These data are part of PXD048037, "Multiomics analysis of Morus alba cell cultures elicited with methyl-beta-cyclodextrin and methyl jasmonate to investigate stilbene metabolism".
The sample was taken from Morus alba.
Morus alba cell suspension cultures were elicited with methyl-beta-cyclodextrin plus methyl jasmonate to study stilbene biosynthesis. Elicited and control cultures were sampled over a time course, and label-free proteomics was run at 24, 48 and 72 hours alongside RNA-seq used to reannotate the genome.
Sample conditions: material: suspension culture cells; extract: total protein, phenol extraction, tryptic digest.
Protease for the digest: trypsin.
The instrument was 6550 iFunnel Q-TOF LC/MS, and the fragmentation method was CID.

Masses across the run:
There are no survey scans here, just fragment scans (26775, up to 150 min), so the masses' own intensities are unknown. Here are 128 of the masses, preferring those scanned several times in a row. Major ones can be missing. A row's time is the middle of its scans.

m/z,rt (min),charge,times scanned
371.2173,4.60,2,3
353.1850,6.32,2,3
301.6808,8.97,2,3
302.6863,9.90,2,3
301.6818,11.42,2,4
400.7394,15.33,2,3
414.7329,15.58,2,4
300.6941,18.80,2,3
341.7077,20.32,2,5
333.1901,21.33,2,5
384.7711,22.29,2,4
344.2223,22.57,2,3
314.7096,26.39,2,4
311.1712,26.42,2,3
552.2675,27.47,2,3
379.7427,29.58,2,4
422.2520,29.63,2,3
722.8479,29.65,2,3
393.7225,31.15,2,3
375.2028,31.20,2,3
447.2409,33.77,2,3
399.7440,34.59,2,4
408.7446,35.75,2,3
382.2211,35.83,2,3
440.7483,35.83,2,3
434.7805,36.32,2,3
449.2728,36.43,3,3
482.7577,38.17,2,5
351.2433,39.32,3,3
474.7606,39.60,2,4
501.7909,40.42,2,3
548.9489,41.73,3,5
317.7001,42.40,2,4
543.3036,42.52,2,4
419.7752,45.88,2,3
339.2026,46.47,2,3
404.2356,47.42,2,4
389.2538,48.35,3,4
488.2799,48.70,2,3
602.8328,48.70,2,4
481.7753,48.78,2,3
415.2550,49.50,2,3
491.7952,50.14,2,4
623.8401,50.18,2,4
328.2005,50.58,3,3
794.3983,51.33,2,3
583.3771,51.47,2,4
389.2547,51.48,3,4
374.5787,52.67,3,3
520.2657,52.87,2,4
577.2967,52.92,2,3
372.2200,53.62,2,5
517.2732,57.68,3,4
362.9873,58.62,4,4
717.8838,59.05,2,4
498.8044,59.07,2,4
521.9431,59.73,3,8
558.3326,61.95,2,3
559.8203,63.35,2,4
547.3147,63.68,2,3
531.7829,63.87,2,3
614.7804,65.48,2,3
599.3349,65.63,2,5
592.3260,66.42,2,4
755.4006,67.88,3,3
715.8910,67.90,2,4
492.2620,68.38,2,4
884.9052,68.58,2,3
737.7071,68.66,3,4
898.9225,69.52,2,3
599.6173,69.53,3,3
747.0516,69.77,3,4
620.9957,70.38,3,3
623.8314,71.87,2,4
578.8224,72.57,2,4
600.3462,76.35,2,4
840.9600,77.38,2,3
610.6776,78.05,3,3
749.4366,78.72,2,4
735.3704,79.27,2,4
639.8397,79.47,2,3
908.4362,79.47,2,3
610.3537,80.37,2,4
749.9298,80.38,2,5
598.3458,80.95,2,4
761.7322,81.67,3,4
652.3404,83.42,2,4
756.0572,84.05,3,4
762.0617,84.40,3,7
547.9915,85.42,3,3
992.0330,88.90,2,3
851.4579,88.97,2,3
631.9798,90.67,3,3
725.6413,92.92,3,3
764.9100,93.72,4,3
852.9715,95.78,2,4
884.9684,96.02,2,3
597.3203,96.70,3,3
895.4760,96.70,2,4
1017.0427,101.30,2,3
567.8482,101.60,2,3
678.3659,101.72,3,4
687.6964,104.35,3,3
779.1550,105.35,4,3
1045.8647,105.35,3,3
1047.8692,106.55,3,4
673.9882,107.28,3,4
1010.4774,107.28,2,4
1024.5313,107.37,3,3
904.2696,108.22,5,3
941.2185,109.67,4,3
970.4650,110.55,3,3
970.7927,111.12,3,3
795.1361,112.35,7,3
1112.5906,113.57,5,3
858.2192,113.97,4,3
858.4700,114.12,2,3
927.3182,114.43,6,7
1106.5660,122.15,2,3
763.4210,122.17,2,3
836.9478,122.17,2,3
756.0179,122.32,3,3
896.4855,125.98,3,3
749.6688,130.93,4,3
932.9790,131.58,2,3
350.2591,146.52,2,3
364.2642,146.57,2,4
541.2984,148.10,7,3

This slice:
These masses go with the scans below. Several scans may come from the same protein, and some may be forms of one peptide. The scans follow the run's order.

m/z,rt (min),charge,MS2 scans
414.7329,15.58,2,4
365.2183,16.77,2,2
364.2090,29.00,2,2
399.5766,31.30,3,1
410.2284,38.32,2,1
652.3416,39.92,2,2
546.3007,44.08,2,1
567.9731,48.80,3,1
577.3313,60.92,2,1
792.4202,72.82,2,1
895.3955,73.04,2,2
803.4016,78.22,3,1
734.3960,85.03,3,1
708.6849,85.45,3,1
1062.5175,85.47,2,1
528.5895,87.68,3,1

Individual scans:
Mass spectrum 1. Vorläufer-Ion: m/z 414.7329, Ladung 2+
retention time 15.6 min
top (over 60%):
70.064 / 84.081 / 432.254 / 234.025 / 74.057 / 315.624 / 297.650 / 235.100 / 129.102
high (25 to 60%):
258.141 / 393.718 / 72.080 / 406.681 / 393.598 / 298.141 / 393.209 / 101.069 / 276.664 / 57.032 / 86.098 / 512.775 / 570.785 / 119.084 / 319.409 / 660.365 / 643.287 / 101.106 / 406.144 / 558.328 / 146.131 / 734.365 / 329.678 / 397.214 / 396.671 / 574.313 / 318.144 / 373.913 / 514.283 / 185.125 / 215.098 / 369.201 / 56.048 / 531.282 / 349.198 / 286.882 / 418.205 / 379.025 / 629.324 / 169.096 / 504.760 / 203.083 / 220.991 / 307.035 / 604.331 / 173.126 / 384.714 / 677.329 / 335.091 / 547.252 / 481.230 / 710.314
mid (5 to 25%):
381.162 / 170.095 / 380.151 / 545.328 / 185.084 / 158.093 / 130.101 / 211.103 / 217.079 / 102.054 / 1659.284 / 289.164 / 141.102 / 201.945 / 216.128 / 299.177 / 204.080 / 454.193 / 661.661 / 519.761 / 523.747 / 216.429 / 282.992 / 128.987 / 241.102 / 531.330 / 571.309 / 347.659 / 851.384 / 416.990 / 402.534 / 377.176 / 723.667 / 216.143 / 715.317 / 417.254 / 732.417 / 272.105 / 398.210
Assignments: none made
Candidates: none found

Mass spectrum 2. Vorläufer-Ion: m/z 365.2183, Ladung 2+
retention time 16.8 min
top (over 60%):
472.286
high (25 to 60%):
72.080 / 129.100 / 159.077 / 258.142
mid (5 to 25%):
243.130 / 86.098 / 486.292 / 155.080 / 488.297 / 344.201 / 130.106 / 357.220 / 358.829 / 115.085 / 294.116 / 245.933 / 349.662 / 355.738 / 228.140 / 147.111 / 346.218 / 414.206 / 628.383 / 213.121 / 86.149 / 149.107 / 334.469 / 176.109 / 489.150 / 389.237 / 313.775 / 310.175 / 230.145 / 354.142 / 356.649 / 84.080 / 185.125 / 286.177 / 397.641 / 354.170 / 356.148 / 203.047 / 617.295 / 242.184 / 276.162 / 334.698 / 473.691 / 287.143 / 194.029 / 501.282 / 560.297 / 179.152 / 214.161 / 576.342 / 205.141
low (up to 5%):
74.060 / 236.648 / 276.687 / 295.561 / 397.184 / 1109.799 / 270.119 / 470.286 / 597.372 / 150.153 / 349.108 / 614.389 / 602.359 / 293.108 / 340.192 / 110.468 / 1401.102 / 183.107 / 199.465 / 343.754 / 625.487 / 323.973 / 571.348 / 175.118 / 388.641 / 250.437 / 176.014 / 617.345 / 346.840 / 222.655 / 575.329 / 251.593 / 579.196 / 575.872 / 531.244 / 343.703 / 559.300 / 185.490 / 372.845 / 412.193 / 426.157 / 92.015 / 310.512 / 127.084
Assignments: 175.118 (y1); 276.162 (y2); 472.286 (y4); 236.648 (y4^2+); 571.348 (y5); 286.177 (y5^2+); 628.383 (y6); 159.077 (b2); 258.142 (b3); 357.220 (y3-H2O); 74.060 (a1); 230.145 (a3); 72.080 (Imm-V)
Candidates:
1. TGVPVTR - fairly confident

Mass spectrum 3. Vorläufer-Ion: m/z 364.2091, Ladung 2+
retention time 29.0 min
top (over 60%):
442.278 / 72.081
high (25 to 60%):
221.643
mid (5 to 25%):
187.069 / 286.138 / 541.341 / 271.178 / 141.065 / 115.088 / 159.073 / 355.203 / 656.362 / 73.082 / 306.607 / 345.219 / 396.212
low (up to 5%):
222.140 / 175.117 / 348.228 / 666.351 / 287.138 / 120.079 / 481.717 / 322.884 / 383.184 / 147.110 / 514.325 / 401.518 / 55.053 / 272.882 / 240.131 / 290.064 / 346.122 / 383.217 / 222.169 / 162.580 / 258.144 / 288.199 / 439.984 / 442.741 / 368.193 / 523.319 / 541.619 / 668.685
Assignments: 175.117 (y1); 288.199 (y2); 345.219 (y3); 442.278 (y4); 221.643 (y4^2+); 541.341 (y5); 271.178 (y5^2+); 656.362 (y6); 187.069 (b2); 286.138 (b3); 383.184 (b4); 159.073 (a2); 258.144 (a3); 355.203 (prec-H2O^2+); 72.081 (Imm-V)
Candidates:
1. ADVPGLR - confident

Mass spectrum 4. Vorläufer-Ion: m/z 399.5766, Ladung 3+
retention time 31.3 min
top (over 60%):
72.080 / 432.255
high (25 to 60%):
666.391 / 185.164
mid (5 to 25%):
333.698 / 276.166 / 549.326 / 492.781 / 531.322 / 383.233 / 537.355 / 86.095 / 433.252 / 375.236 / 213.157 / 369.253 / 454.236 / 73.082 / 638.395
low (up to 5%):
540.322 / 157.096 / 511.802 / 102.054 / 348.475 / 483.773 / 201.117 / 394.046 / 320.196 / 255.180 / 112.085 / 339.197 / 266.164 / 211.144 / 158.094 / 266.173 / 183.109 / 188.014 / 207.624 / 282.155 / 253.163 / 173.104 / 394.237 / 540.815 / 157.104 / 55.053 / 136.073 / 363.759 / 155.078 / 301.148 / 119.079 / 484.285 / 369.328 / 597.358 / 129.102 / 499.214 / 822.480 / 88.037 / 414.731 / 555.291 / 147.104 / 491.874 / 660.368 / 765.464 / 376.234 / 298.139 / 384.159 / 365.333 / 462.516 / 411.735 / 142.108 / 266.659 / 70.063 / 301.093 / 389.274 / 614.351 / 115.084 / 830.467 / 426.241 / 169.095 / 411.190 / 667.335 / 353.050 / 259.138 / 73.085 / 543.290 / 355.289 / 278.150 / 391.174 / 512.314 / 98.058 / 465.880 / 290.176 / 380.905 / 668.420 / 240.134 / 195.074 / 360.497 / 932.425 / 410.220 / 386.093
Assignments: 276.166 (y2); 375.236 (y3); 432.255 (y4); 531.322 (y5); 266.164 (y5^2+); 660.368 (y6); 414.731 (y8^2+); 492.781 (y9^2+); 549.326 (y10^2+); 213.157 (b2); 537.355 (b5); 666.391 (b6); 333.698 (b6^2+); 765.464 (b7); 383.233 (b7^2+); 822.480 (b8); 511.802 (b10^2+); 158.094 (y1-NH3); 259.138 (y2-NH3); 207.624 (y4-H2O^2+); 483.773 (y9-H2O^2+); 540.322 (y10-H2O^2+); 540.815 (y10-NH3^2+); 185.164 (a2); 638.395 (a6); 129.102 (int VG-CO); 157.096 (int VG); 169.095 (int PA); 298.139 (int PAE); 454.236 (int RPAE); 72.080 (Imm-V); 86.095 (Imm-L/I); 102.054 (Imm-E); 112.085 (Imm-R-NH3); 73.082 (Imm-V iso1)
Candidates:
1. VIRPAEVGVTR - confident

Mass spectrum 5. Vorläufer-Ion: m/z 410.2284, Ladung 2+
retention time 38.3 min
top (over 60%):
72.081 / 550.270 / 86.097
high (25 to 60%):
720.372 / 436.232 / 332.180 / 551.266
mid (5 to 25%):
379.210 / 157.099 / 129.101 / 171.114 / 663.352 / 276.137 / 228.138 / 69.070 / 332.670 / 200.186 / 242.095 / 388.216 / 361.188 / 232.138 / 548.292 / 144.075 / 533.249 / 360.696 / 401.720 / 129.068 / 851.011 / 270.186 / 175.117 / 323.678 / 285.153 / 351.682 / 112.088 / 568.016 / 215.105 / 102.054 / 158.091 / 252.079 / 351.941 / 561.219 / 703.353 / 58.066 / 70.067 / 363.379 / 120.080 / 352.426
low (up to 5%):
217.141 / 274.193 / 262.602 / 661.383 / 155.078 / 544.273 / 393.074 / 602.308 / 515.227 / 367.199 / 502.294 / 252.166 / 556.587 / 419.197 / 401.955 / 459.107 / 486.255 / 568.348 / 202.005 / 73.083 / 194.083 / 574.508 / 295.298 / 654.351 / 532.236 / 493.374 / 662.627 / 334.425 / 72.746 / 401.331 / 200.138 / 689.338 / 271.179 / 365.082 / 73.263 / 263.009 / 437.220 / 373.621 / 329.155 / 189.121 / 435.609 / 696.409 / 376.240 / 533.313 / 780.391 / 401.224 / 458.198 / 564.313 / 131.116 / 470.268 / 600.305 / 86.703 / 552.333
Assignments: 175.117 (y1); 232.138 (y2); 379.210 (y3); 436.232 (y4); 550.270 (y5); 663.352 (y6); 332.180 (y6^2+); 720.372 (y7); 360.696 (y7^2+); 157.099 (b2); 270.186 (b3); 158.091 (y1-NH3); 419.197 (y4-NH3); 533.249 (y5-NH3); 703.353 (y7-NH3); 252.166 (b3-H2O); 367.199 (b4-NH3); 129.101 (a2); 401.224 (prec-H2O^2+); 401.720 (prec-NH3^2+); 285.153 (int GIN); 72.081 (Imm-V); 86.097 (Imm-L/I); 112.088 (Imm-R-NH3); 120.080 (Imm-F); 73.083 (Imm-V iso1)
Candidates:
1. VGINGFGR - confident

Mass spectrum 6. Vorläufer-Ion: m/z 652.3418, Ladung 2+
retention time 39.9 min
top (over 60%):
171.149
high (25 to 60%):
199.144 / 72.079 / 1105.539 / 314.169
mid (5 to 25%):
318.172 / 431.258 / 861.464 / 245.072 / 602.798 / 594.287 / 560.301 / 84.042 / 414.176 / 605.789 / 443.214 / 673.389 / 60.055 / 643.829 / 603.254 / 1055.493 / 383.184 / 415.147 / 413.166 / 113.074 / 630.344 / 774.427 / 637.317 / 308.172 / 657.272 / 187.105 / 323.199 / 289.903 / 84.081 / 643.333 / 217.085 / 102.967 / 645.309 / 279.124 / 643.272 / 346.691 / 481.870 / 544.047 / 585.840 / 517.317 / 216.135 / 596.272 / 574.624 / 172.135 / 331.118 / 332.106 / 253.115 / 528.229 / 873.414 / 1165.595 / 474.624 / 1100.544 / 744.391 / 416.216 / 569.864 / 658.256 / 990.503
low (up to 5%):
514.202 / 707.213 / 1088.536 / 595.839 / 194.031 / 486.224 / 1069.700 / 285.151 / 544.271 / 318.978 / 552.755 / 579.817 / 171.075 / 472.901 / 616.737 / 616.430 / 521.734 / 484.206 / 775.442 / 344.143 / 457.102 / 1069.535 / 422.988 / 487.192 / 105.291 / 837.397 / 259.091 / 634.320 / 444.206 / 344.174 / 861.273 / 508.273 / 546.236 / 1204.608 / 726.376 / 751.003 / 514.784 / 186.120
Assignments: 318.172 (y3); 431.258 (y4); 560.301 (y5); 673.389 (y6); 774.427 (y7); 861.464 (y8); 990.503 (y9); 1105.539 (y10); 1204.608 (y11); 602.798 (y11^2+); 199.144 (b2); 314.169 (b3); 443.214 (b4); 744.391 (b7); 873.414 (b8); 1100.544 (b10); 187.105 (y2-NH3); 544.271 (y10-H2O^2+); 594.287 (y11-NH3^2+); 726.376 (b7-H2O); 171.149 (a2); 643.333 (prec-H2O^2+); 643.829 (prec-NH3^2+); 332.106 (int DES); 344.143 (int VDE); 72.079 (Imm-V); 84.081 (Imm-K-NH3)
Candidates:
1. VVDESTLEINGK - confident

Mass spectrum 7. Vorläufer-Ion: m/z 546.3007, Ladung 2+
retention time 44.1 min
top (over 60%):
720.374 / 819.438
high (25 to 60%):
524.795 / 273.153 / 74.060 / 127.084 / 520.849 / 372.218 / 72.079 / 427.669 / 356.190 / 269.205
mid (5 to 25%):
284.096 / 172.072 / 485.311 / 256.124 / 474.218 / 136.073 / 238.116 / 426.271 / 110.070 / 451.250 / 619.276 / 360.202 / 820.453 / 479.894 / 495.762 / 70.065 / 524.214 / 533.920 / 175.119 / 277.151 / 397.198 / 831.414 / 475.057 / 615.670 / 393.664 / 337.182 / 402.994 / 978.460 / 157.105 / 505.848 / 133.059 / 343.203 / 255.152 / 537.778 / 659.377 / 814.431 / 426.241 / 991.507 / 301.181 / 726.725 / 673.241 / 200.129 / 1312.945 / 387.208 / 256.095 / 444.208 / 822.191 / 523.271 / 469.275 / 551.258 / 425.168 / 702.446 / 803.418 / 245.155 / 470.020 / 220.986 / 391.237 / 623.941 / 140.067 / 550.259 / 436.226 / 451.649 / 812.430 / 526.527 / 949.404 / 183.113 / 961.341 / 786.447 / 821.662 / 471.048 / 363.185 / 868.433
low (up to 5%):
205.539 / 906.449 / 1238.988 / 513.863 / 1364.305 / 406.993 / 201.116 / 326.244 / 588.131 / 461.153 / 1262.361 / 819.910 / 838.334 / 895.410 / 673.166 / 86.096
Assignments: 175.119 (y1); 436.226 (y4); 720.374 (y7); 819.438 (y8); 273.153 (b2); 372.218 (b3); 256.124 (b2-NH3); 74.060 (a1); 245.155 (a2); 537.778 (prec-NH3^2+); 72.079 (Imm-V); 86.096 (Imm-L/I)
Candidates:
1. TK(carb)VGINGFGR - doubtful

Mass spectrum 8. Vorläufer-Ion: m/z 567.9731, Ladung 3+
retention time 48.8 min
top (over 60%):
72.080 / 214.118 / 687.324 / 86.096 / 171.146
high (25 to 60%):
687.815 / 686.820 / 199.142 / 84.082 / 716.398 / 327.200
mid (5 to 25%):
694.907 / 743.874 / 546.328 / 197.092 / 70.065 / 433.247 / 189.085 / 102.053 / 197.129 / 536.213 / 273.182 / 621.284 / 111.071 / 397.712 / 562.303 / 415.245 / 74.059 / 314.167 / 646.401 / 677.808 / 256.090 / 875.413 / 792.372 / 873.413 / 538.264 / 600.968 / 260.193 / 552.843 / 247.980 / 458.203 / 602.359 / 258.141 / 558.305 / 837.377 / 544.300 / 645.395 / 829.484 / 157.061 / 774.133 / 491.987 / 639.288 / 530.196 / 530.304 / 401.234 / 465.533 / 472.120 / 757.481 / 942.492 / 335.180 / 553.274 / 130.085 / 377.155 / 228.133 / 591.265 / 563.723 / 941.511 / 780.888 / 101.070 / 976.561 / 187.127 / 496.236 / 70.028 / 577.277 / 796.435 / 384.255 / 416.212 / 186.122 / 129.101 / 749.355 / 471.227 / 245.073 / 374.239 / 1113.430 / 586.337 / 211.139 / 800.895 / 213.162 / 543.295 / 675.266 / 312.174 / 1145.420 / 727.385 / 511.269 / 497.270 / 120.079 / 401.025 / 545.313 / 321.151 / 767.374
Relative to scan 6, the neutral mass is about 398.23 Da heavier. Shared peaks include scan 6's b2, b3 and b8. Shifted by that mass: that scan's y3 to 716.398 (y6 here), y4 to 829.484 (y7 here).
Assignments: 74.059 (y1^2+); 374.239 (y3); 602.359 (y5); 716.398 (y6); 829.484 (y7); 415.245 (y7^2+); 199.142 (b2); 314.167 (b3); 873.413 (b8); 129.101 (y1-H2O); 130.085 (y1-NH3); 941.511 (y8-NH3); 743.874 (y13-NH3^2+); 171.146 (a2); 562.303 (prec-NH3^3+); 471.227 (int NGK(carb)Q); 72.080 (Imm-V); 86.096 (Imm-L/I); 101.070 (Imm-Q); 102.053 (Imm-E)
Candidates:
1. VVDESTLEINGK(carb)QVK - leaning

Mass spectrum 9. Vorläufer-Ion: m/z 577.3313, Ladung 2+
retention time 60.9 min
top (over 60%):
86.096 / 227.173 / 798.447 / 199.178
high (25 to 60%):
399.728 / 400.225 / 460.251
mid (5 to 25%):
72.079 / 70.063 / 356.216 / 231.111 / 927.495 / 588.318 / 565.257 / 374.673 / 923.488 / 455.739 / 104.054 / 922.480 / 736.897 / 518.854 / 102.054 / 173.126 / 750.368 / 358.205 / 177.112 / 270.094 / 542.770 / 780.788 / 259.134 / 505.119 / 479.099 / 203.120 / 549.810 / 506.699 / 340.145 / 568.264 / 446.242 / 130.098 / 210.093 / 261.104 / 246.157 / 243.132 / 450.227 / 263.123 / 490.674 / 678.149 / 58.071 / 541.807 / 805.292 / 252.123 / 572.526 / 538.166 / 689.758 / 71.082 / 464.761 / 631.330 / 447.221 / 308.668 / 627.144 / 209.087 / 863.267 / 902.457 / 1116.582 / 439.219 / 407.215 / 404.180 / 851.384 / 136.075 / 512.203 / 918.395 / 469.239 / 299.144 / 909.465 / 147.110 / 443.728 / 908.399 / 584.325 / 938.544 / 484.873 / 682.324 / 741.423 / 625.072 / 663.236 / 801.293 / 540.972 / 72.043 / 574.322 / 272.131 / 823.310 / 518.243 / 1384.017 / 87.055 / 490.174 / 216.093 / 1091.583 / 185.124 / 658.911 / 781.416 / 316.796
Assignments: 246.157 (y2); 460.251 (y4); 588.318 (y5); 798.447 (y7); 399.728 (y7^2+); 927.495 (y8); 227.173 (b2); 356.216 (b3); 781.416 (y7-NH3); 909.465 (y8-H2O); 455.739 (y8-NH3^2+); 199.178 (a2); 243.132 (int LE); 70.063 (Imm-P); 72.079 (Imm-V); 86.096 (Imm-L/I); 102.054 (Imm-E)
Candidates:
1. LLEPLQDVAR - fairly confident

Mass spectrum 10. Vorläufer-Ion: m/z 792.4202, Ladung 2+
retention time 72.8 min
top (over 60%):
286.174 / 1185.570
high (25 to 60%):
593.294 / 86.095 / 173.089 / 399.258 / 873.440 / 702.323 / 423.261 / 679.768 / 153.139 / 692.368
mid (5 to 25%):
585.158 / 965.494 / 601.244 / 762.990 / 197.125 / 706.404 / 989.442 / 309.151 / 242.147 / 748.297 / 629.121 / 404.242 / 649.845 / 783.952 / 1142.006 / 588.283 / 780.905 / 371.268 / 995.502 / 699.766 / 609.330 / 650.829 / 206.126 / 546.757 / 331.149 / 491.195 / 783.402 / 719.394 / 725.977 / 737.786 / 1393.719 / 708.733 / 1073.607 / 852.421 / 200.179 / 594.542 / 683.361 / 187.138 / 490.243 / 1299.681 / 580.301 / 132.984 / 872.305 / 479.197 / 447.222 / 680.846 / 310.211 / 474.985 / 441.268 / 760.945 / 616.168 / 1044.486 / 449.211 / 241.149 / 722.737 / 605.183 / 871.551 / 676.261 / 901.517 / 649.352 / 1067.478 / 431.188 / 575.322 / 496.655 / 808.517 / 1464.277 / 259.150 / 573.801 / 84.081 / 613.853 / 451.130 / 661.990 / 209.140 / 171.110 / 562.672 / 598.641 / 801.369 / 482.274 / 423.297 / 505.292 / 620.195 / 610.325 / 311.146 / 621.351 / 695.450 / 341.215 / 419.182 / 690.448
Assignments: 419.182 (y3); 748.297 (y6); 989.442 (y8); 1185.570 (y10); 593.294 (y10^2+); 649.845 (y11^2+); 173.089 (b2); 286.174 (b3); 399.258 (b4); 1393.719 (y12-H2O); 690.448 (b7-H2O); 783.402 (prec-H2O^2+); 310.211 (int LPV); 341.215 (int VLQ); 423.297 (int ILPV); 86.095 (Imm-L/I)
Candidates:
1. TAILPVLQAEEDER - fairly confident
Probably co-isolated: TALSHVENLITGVTK [z=2] - 505.292 (y5); 609.330 (b6); 852.421 (b8); 965.494 (b9); 1073.607 (y10)

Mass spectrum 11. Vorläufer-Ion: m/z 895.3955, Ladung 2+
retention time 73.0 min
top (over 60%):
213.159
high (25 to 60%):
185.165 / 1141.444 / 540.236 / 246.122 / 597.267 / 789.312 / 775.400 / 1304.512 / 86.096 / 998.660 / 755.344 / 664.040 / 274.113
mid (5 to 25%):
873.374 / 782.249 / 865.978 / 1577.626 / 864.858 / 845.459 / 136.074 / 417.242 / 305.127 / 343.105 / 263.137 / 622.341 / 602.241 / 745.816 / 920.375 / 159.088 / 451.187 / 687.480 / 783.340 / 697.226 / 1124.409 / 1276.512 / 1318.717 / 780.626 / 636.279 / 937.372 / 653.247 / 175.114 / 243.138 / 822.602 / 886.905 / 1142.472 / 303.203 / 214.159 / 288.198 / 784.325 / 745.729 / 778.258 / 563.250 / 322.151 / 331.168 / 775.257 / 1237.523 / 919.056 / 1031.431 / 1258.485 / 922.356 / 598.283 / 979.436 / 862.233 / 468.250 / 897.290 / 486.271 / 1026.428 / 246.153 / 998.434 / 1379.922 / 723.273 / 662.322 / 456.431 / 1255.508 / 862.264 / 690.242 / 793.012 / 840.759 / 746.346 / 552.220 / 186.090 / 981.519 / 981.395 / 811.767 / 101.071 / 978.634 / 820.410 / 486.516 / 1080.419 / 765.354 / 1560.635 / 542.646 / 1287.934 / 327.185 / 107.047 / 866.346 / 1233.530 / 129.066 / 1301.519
Assignments: 540.236 (y4); 597.267 (y5); 783.340 (y6); 1026.428 (y8); 1141.444 (y9); 1304.512 (y10); 1577.626 (y12); 789.312 (y12^2+); 213.159 (b2); 486.271 (b4); 1124.409 (y9-NH3); 746.346 (b6-H2O); 1233.530 (b10-NH3); 185.165 (a2); 86.096 (Imm-L/I); 136.074 (Imm-Y)
Candidates:
1. LVSWYDNEWGYSN(deam)R - fairly confident

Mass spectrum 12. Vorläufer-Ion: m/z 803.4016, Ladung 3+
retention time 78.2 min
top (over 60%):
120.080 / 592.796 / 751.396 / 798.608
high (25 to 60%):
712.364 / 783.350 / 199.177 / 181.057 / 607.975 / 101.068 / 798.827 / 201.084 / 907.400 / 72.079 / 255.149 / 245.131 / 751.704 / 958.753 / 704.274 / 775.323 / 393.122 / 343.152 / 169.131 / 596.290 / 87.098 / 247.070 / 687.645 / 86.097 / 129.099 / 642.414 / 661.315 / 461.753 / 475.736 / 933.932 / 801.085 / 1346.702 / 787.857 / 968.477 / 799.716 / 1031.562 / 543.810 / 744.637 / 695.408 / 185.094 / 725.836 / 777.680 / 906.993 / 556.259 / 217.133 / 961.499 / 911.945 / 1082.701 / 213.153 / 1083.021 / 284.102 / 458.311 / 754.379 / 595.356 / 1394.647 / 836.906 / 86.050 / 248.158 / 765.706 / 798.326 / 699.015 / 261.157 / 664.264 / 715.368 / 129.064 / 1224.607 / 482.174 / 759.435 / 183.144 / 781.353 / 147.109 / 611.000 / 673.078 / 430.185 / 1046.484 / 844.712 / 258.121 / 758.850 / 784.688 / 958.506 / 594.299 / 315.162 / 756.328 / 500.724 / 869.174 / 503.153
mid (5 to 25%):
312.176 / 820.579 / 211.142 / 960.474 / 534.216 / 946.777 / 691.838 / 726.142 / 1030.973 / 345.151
Assignments: 458.311 (y4); 595.356 (y5); 958.506 (y8); 592.796 (y10^2+); 968.477 (y17^2+); 765.706 (y20^3+); 245.131 (b2); 556.259 (b10^2+); 1224.607 (b11); 661.315 (b12^2+); 725.836 (b13^2+); 217.133 (a2); 72.079 (Imm-V); 86.097 (Imm-L/I)
Candidates:
1. LMDIDSEHLGIPEAEYHAIVR - fairly confident

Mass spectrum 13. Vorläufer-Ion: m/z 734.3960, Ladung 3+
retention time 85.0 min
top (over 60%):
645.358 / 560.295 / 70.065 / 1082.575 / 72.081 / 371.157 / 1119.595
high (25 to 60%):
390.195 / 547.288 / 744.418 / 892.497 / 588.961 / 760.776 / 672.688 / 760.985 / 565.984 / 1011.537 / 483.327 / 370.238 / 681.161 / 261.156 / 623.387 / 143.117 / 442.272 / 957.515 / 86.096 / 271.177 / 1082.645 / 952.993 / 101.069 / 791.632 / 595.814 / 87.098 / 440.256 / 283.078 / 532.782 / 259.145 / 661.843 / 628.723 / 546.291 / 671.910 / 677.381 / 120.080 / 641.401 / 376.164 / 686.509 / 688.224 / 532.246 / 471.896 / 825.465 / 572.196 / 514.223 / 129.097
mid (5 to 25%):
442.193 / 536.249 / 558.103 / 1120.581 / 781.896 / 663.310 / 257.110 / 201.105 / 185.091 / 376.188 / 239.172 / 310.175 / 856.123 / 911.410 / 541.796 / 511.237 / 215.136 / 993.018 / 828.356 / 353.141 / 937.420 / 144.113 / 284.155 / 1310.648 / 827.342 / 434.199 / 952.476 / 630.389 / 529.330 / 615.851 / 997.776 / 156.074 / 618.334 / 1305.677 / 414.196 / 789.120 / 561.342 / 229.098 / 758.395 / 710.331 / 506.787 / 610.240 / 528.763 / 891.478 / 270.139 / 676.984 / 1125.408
Assignments: 390.195 (y3); 546.291 (y5); 645.358 (y6); 744.418 (y7); 891.478 (y8); 1119.595 (y10); 560.295 (y10^2+); 595.814 (y11^2+); 271.177 (b2); 370.238 (b3); 483.327 (b4); 641.401 (b6); 1011.537 (b10); 1082.575 (b11); 541.796 (b11^2+); 623.387 (b6-H2O); 440.256 (b9-NH3^2+); 532.782 (b11-H2O^2+); 144.113 (a1); 371.157 (int PSAD); 442.193 (int PSADA); 70.065 (Imm-P); 72.081 (Imm-V); 86.096 (Imm-L/I); 120.080 (Imm-F)
Candidates:
1. K(carb)VVISAPSADAPMFVVGVNEK - fairly confident

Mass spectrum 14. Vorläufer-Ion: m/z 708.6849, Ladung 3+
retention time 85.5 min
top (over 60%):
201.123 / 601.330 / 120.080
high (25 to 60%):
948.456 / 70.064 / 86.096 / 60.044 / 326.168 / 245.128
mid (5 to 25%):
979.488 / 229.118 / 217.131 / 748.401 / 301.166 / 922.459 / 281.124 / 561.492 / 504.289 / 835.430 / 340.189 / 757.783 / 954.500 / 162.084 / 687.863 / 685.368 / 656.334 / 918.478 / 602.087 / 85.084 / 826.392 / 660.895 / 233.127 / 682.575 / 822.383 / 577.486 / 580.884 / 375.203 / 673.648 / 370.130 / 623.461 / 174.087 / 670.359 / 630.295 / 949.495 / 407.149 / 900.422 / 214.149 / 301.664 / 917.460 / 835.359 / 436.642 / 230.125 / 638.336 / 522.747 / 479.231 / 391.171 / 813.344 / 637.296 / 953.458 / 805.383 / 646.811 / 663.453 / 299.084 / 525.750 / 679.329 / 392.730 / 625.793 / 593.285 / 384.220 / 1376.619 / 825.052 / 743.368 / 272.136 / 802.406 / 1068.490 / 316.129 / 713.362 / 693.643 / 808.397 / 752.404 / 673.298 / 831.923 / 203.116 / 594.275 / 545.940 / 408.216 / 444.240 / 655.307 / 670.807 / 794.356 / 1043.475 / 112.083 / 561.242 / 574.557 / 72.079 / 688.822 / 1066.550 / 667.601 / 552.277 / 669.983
Assignments: 601.330 (y5); 301.166 (y5^2+); 748.401 (y6); 835.430 (y7); 922.459 (y8); 979.488 (y9); 826.392 (y16^2+); 948.456 (y18^2+); 229.118 (b2); 326.168 (b3); 1376.619 (b14); 245.128 (y2-NH3); 552.277 (b5-H2O); 953.458 (b9-H2O); 201.123 (a2); 656.334 (int PFPNSL); 60.044 (Imm-S); 70.064 (Imm-P); 86.096 (Imm-L/I); 120.080 (Imm-F)
Candidates:
1. DIPFPNSLSSSGSSFPELSR - fairly confident

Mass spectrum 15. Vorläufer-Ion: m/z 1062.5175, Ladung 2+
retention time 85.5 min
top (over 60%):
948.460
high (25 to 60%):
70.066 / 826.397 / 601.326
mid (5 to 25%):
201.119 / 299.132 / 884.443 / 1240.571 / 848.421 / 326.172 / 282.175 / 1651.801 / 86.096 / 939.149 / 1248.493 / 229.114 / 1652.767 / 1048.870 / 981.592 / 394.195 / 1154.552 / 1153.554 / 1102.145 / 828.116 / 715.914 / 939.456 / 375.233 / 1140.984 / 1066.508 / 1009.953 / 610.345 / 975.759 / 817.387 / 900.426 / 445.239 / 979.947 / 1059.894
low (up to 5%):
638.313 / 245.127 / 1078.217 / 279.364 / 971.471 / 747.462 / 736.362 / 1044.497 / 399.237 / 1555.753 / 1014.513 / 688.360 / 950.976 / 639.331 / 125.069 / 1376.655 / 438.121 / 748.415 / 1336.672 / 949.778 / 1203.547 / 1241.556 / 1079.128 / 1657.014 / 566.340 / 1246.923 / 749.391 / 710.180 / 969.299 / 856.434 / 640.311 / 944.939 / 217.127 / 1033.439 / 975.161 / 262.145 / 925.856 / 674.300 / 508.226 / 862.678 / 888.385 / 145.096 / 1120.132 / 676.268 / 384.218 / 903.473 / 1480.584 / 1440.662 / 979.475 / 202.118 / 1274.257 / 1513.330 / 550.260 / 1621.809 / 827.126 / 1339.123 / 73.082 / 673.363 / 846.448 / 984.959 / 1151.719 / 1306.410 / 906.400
Same neutral mass as scan 14, at another charge and at about the same time. Shared peaks include scan 14's b2, b3, y5, y9, y16^2+ and y18^2+.
Assignments: 262.145 (y2); 375.233 (y3); 601.326 (y5); 979.475 (y9); 1066.508 (y10); 1153.554 (y11); 1240.571 (y12); 1440.662 (y14); 1651.801 (y16); 826.397 (y16^2+); 948.460 (y18^2+); 229.114 (b2); 326.172 (b3); 884.443 (b8); 971.471 (b9); 1376.655 (b14); 245.127 (y2-NH3); 817.387 (y16-H2O^2+); 939.456 (y18-H2O^2+); 201.119 (a2); 299.132 (int PNS); 70.066 (Imm-P); 86.096 (Imm-L/I); 1154.552 (y11 iso1)
Candidates:
1. DIPFPNSLSSSGSSFPELSR - confident

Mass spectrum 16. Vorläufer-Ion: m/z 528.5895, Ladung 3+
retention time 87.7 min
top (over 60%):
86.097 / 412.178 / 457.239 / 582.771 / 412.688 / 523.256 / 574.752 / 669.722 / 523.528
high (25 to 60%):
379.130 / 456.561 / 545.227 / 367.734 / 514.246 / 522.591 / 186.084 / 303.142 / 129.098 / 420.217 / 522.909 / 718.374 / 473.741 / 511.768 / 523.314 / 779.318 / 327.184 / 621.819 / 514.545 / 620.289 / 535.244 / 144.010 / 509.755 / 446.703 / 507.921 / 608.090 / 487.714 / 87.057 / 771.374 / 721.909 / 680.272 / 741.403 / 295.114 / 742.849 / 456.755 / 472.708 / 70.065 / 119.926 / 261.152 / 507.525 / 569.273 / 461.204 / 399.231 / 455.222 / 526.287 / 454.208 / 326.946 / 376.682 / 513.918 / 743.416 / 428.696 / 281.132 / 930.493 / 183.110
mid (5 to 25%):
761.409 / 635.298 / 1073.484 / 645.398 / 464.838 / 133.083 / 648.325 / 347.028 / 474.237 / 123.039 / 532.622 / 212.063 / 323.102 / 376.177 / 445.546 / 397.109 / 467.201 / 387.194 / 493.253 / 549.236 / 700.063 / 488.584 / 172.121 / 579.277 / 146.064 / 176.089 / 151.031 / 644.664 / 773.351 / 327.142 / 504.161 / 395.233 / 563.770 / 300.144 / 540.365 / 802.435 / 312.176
Assignments: none made
Candidates: no confident match

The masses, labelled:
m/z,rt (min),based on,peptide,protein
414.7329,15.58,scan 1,no label,-
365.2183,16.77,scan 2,TGVPVTR,protein disulfide-isomerase (W9R659)
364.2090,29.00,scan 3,ADVPGLR,SHSP domain-containing protein (W9QP55)
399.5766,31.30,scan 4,VIRPAEVGVTR,Mitochondrial pyruvate carrier (W9R8X9)
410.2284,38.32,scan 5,VGINGFGR,Glyceraldehyde-3-phosphate dehydrogenase (W9R0D7)
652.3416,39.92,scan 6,VVDESTLEINGK,Glyceraldehyde-3-phosphate dehydrogenase (W9R0D7)
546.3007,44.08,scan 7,TK(carb)VGINGFGR (only a guess),"Glyceraldehyde-3-phosphate dehydrogenase (W9R0D7), if the peptide is right"
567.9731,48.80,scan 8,VVDESTLEINGK(carb)QVK (uncertain),"Glyceraldehyde-3-phosphate dehydrogenase (W9R0D7), if the peptide is right"
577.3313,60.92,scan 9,LLEPLQDVAR,protein disulfide-isomerase (W9R659)
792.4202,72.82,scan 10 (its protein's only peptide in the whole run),TAILPVLQAEEDER,NADH dehydrogenase [ubiquinone] 1 alpha subcomplex subunit 13 (W9RUM5) (rests on one peptide)
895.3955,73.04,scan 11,LVSWYDNEWGYSN(deam)R,Glyceraldehyde-3-phosphate dehydrogenase (W9R0D7)
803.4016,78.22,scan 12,LMDIDSEHLGIPEAEYHAIVR,DNA sliding clamp PCNA (W9RPL7)
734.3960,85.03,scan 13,K(carb)VVISAPSADAPMFVVGVNEK,Glyceraldehyde-3-phosphate dehydrogenase (W9R0D7)
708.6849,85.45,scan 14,DIPFPNSLSSSGSSFPELSR,SHSP domain-containing protein (W9QP55)
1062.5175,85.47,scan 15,DIPFPNSLSSSGSSFPELSR,SHSP domain-containing protein (W9QP55)
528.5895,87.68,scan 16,no label,-

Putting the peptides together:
- Scans 2 and 9: 2 peptides of protein disulfide-isomerase (L484_026206, W9R659, Morus notabilis). These scans cover residues 184-190 and 325-334 of its 536 residues.
- Scans 3, 14 and 15: 2 peptides of SHSP domain-containing protein (L484_006034, W9QP55, Morus notabilis). These scans cover residues 29-48 and 71-77 of its 164 residues.
- Scans 5, 6, 11 and 13: 4 peptides of Glyceraldehyde-3-phosphate dehydrogenase (L484_023933, W9R0D7, Morus notabilis). These scans cover residues 106-113, 162-173, 219-239 and 411-424 of its 440 residues. Scans 7 and 8 may belong here too.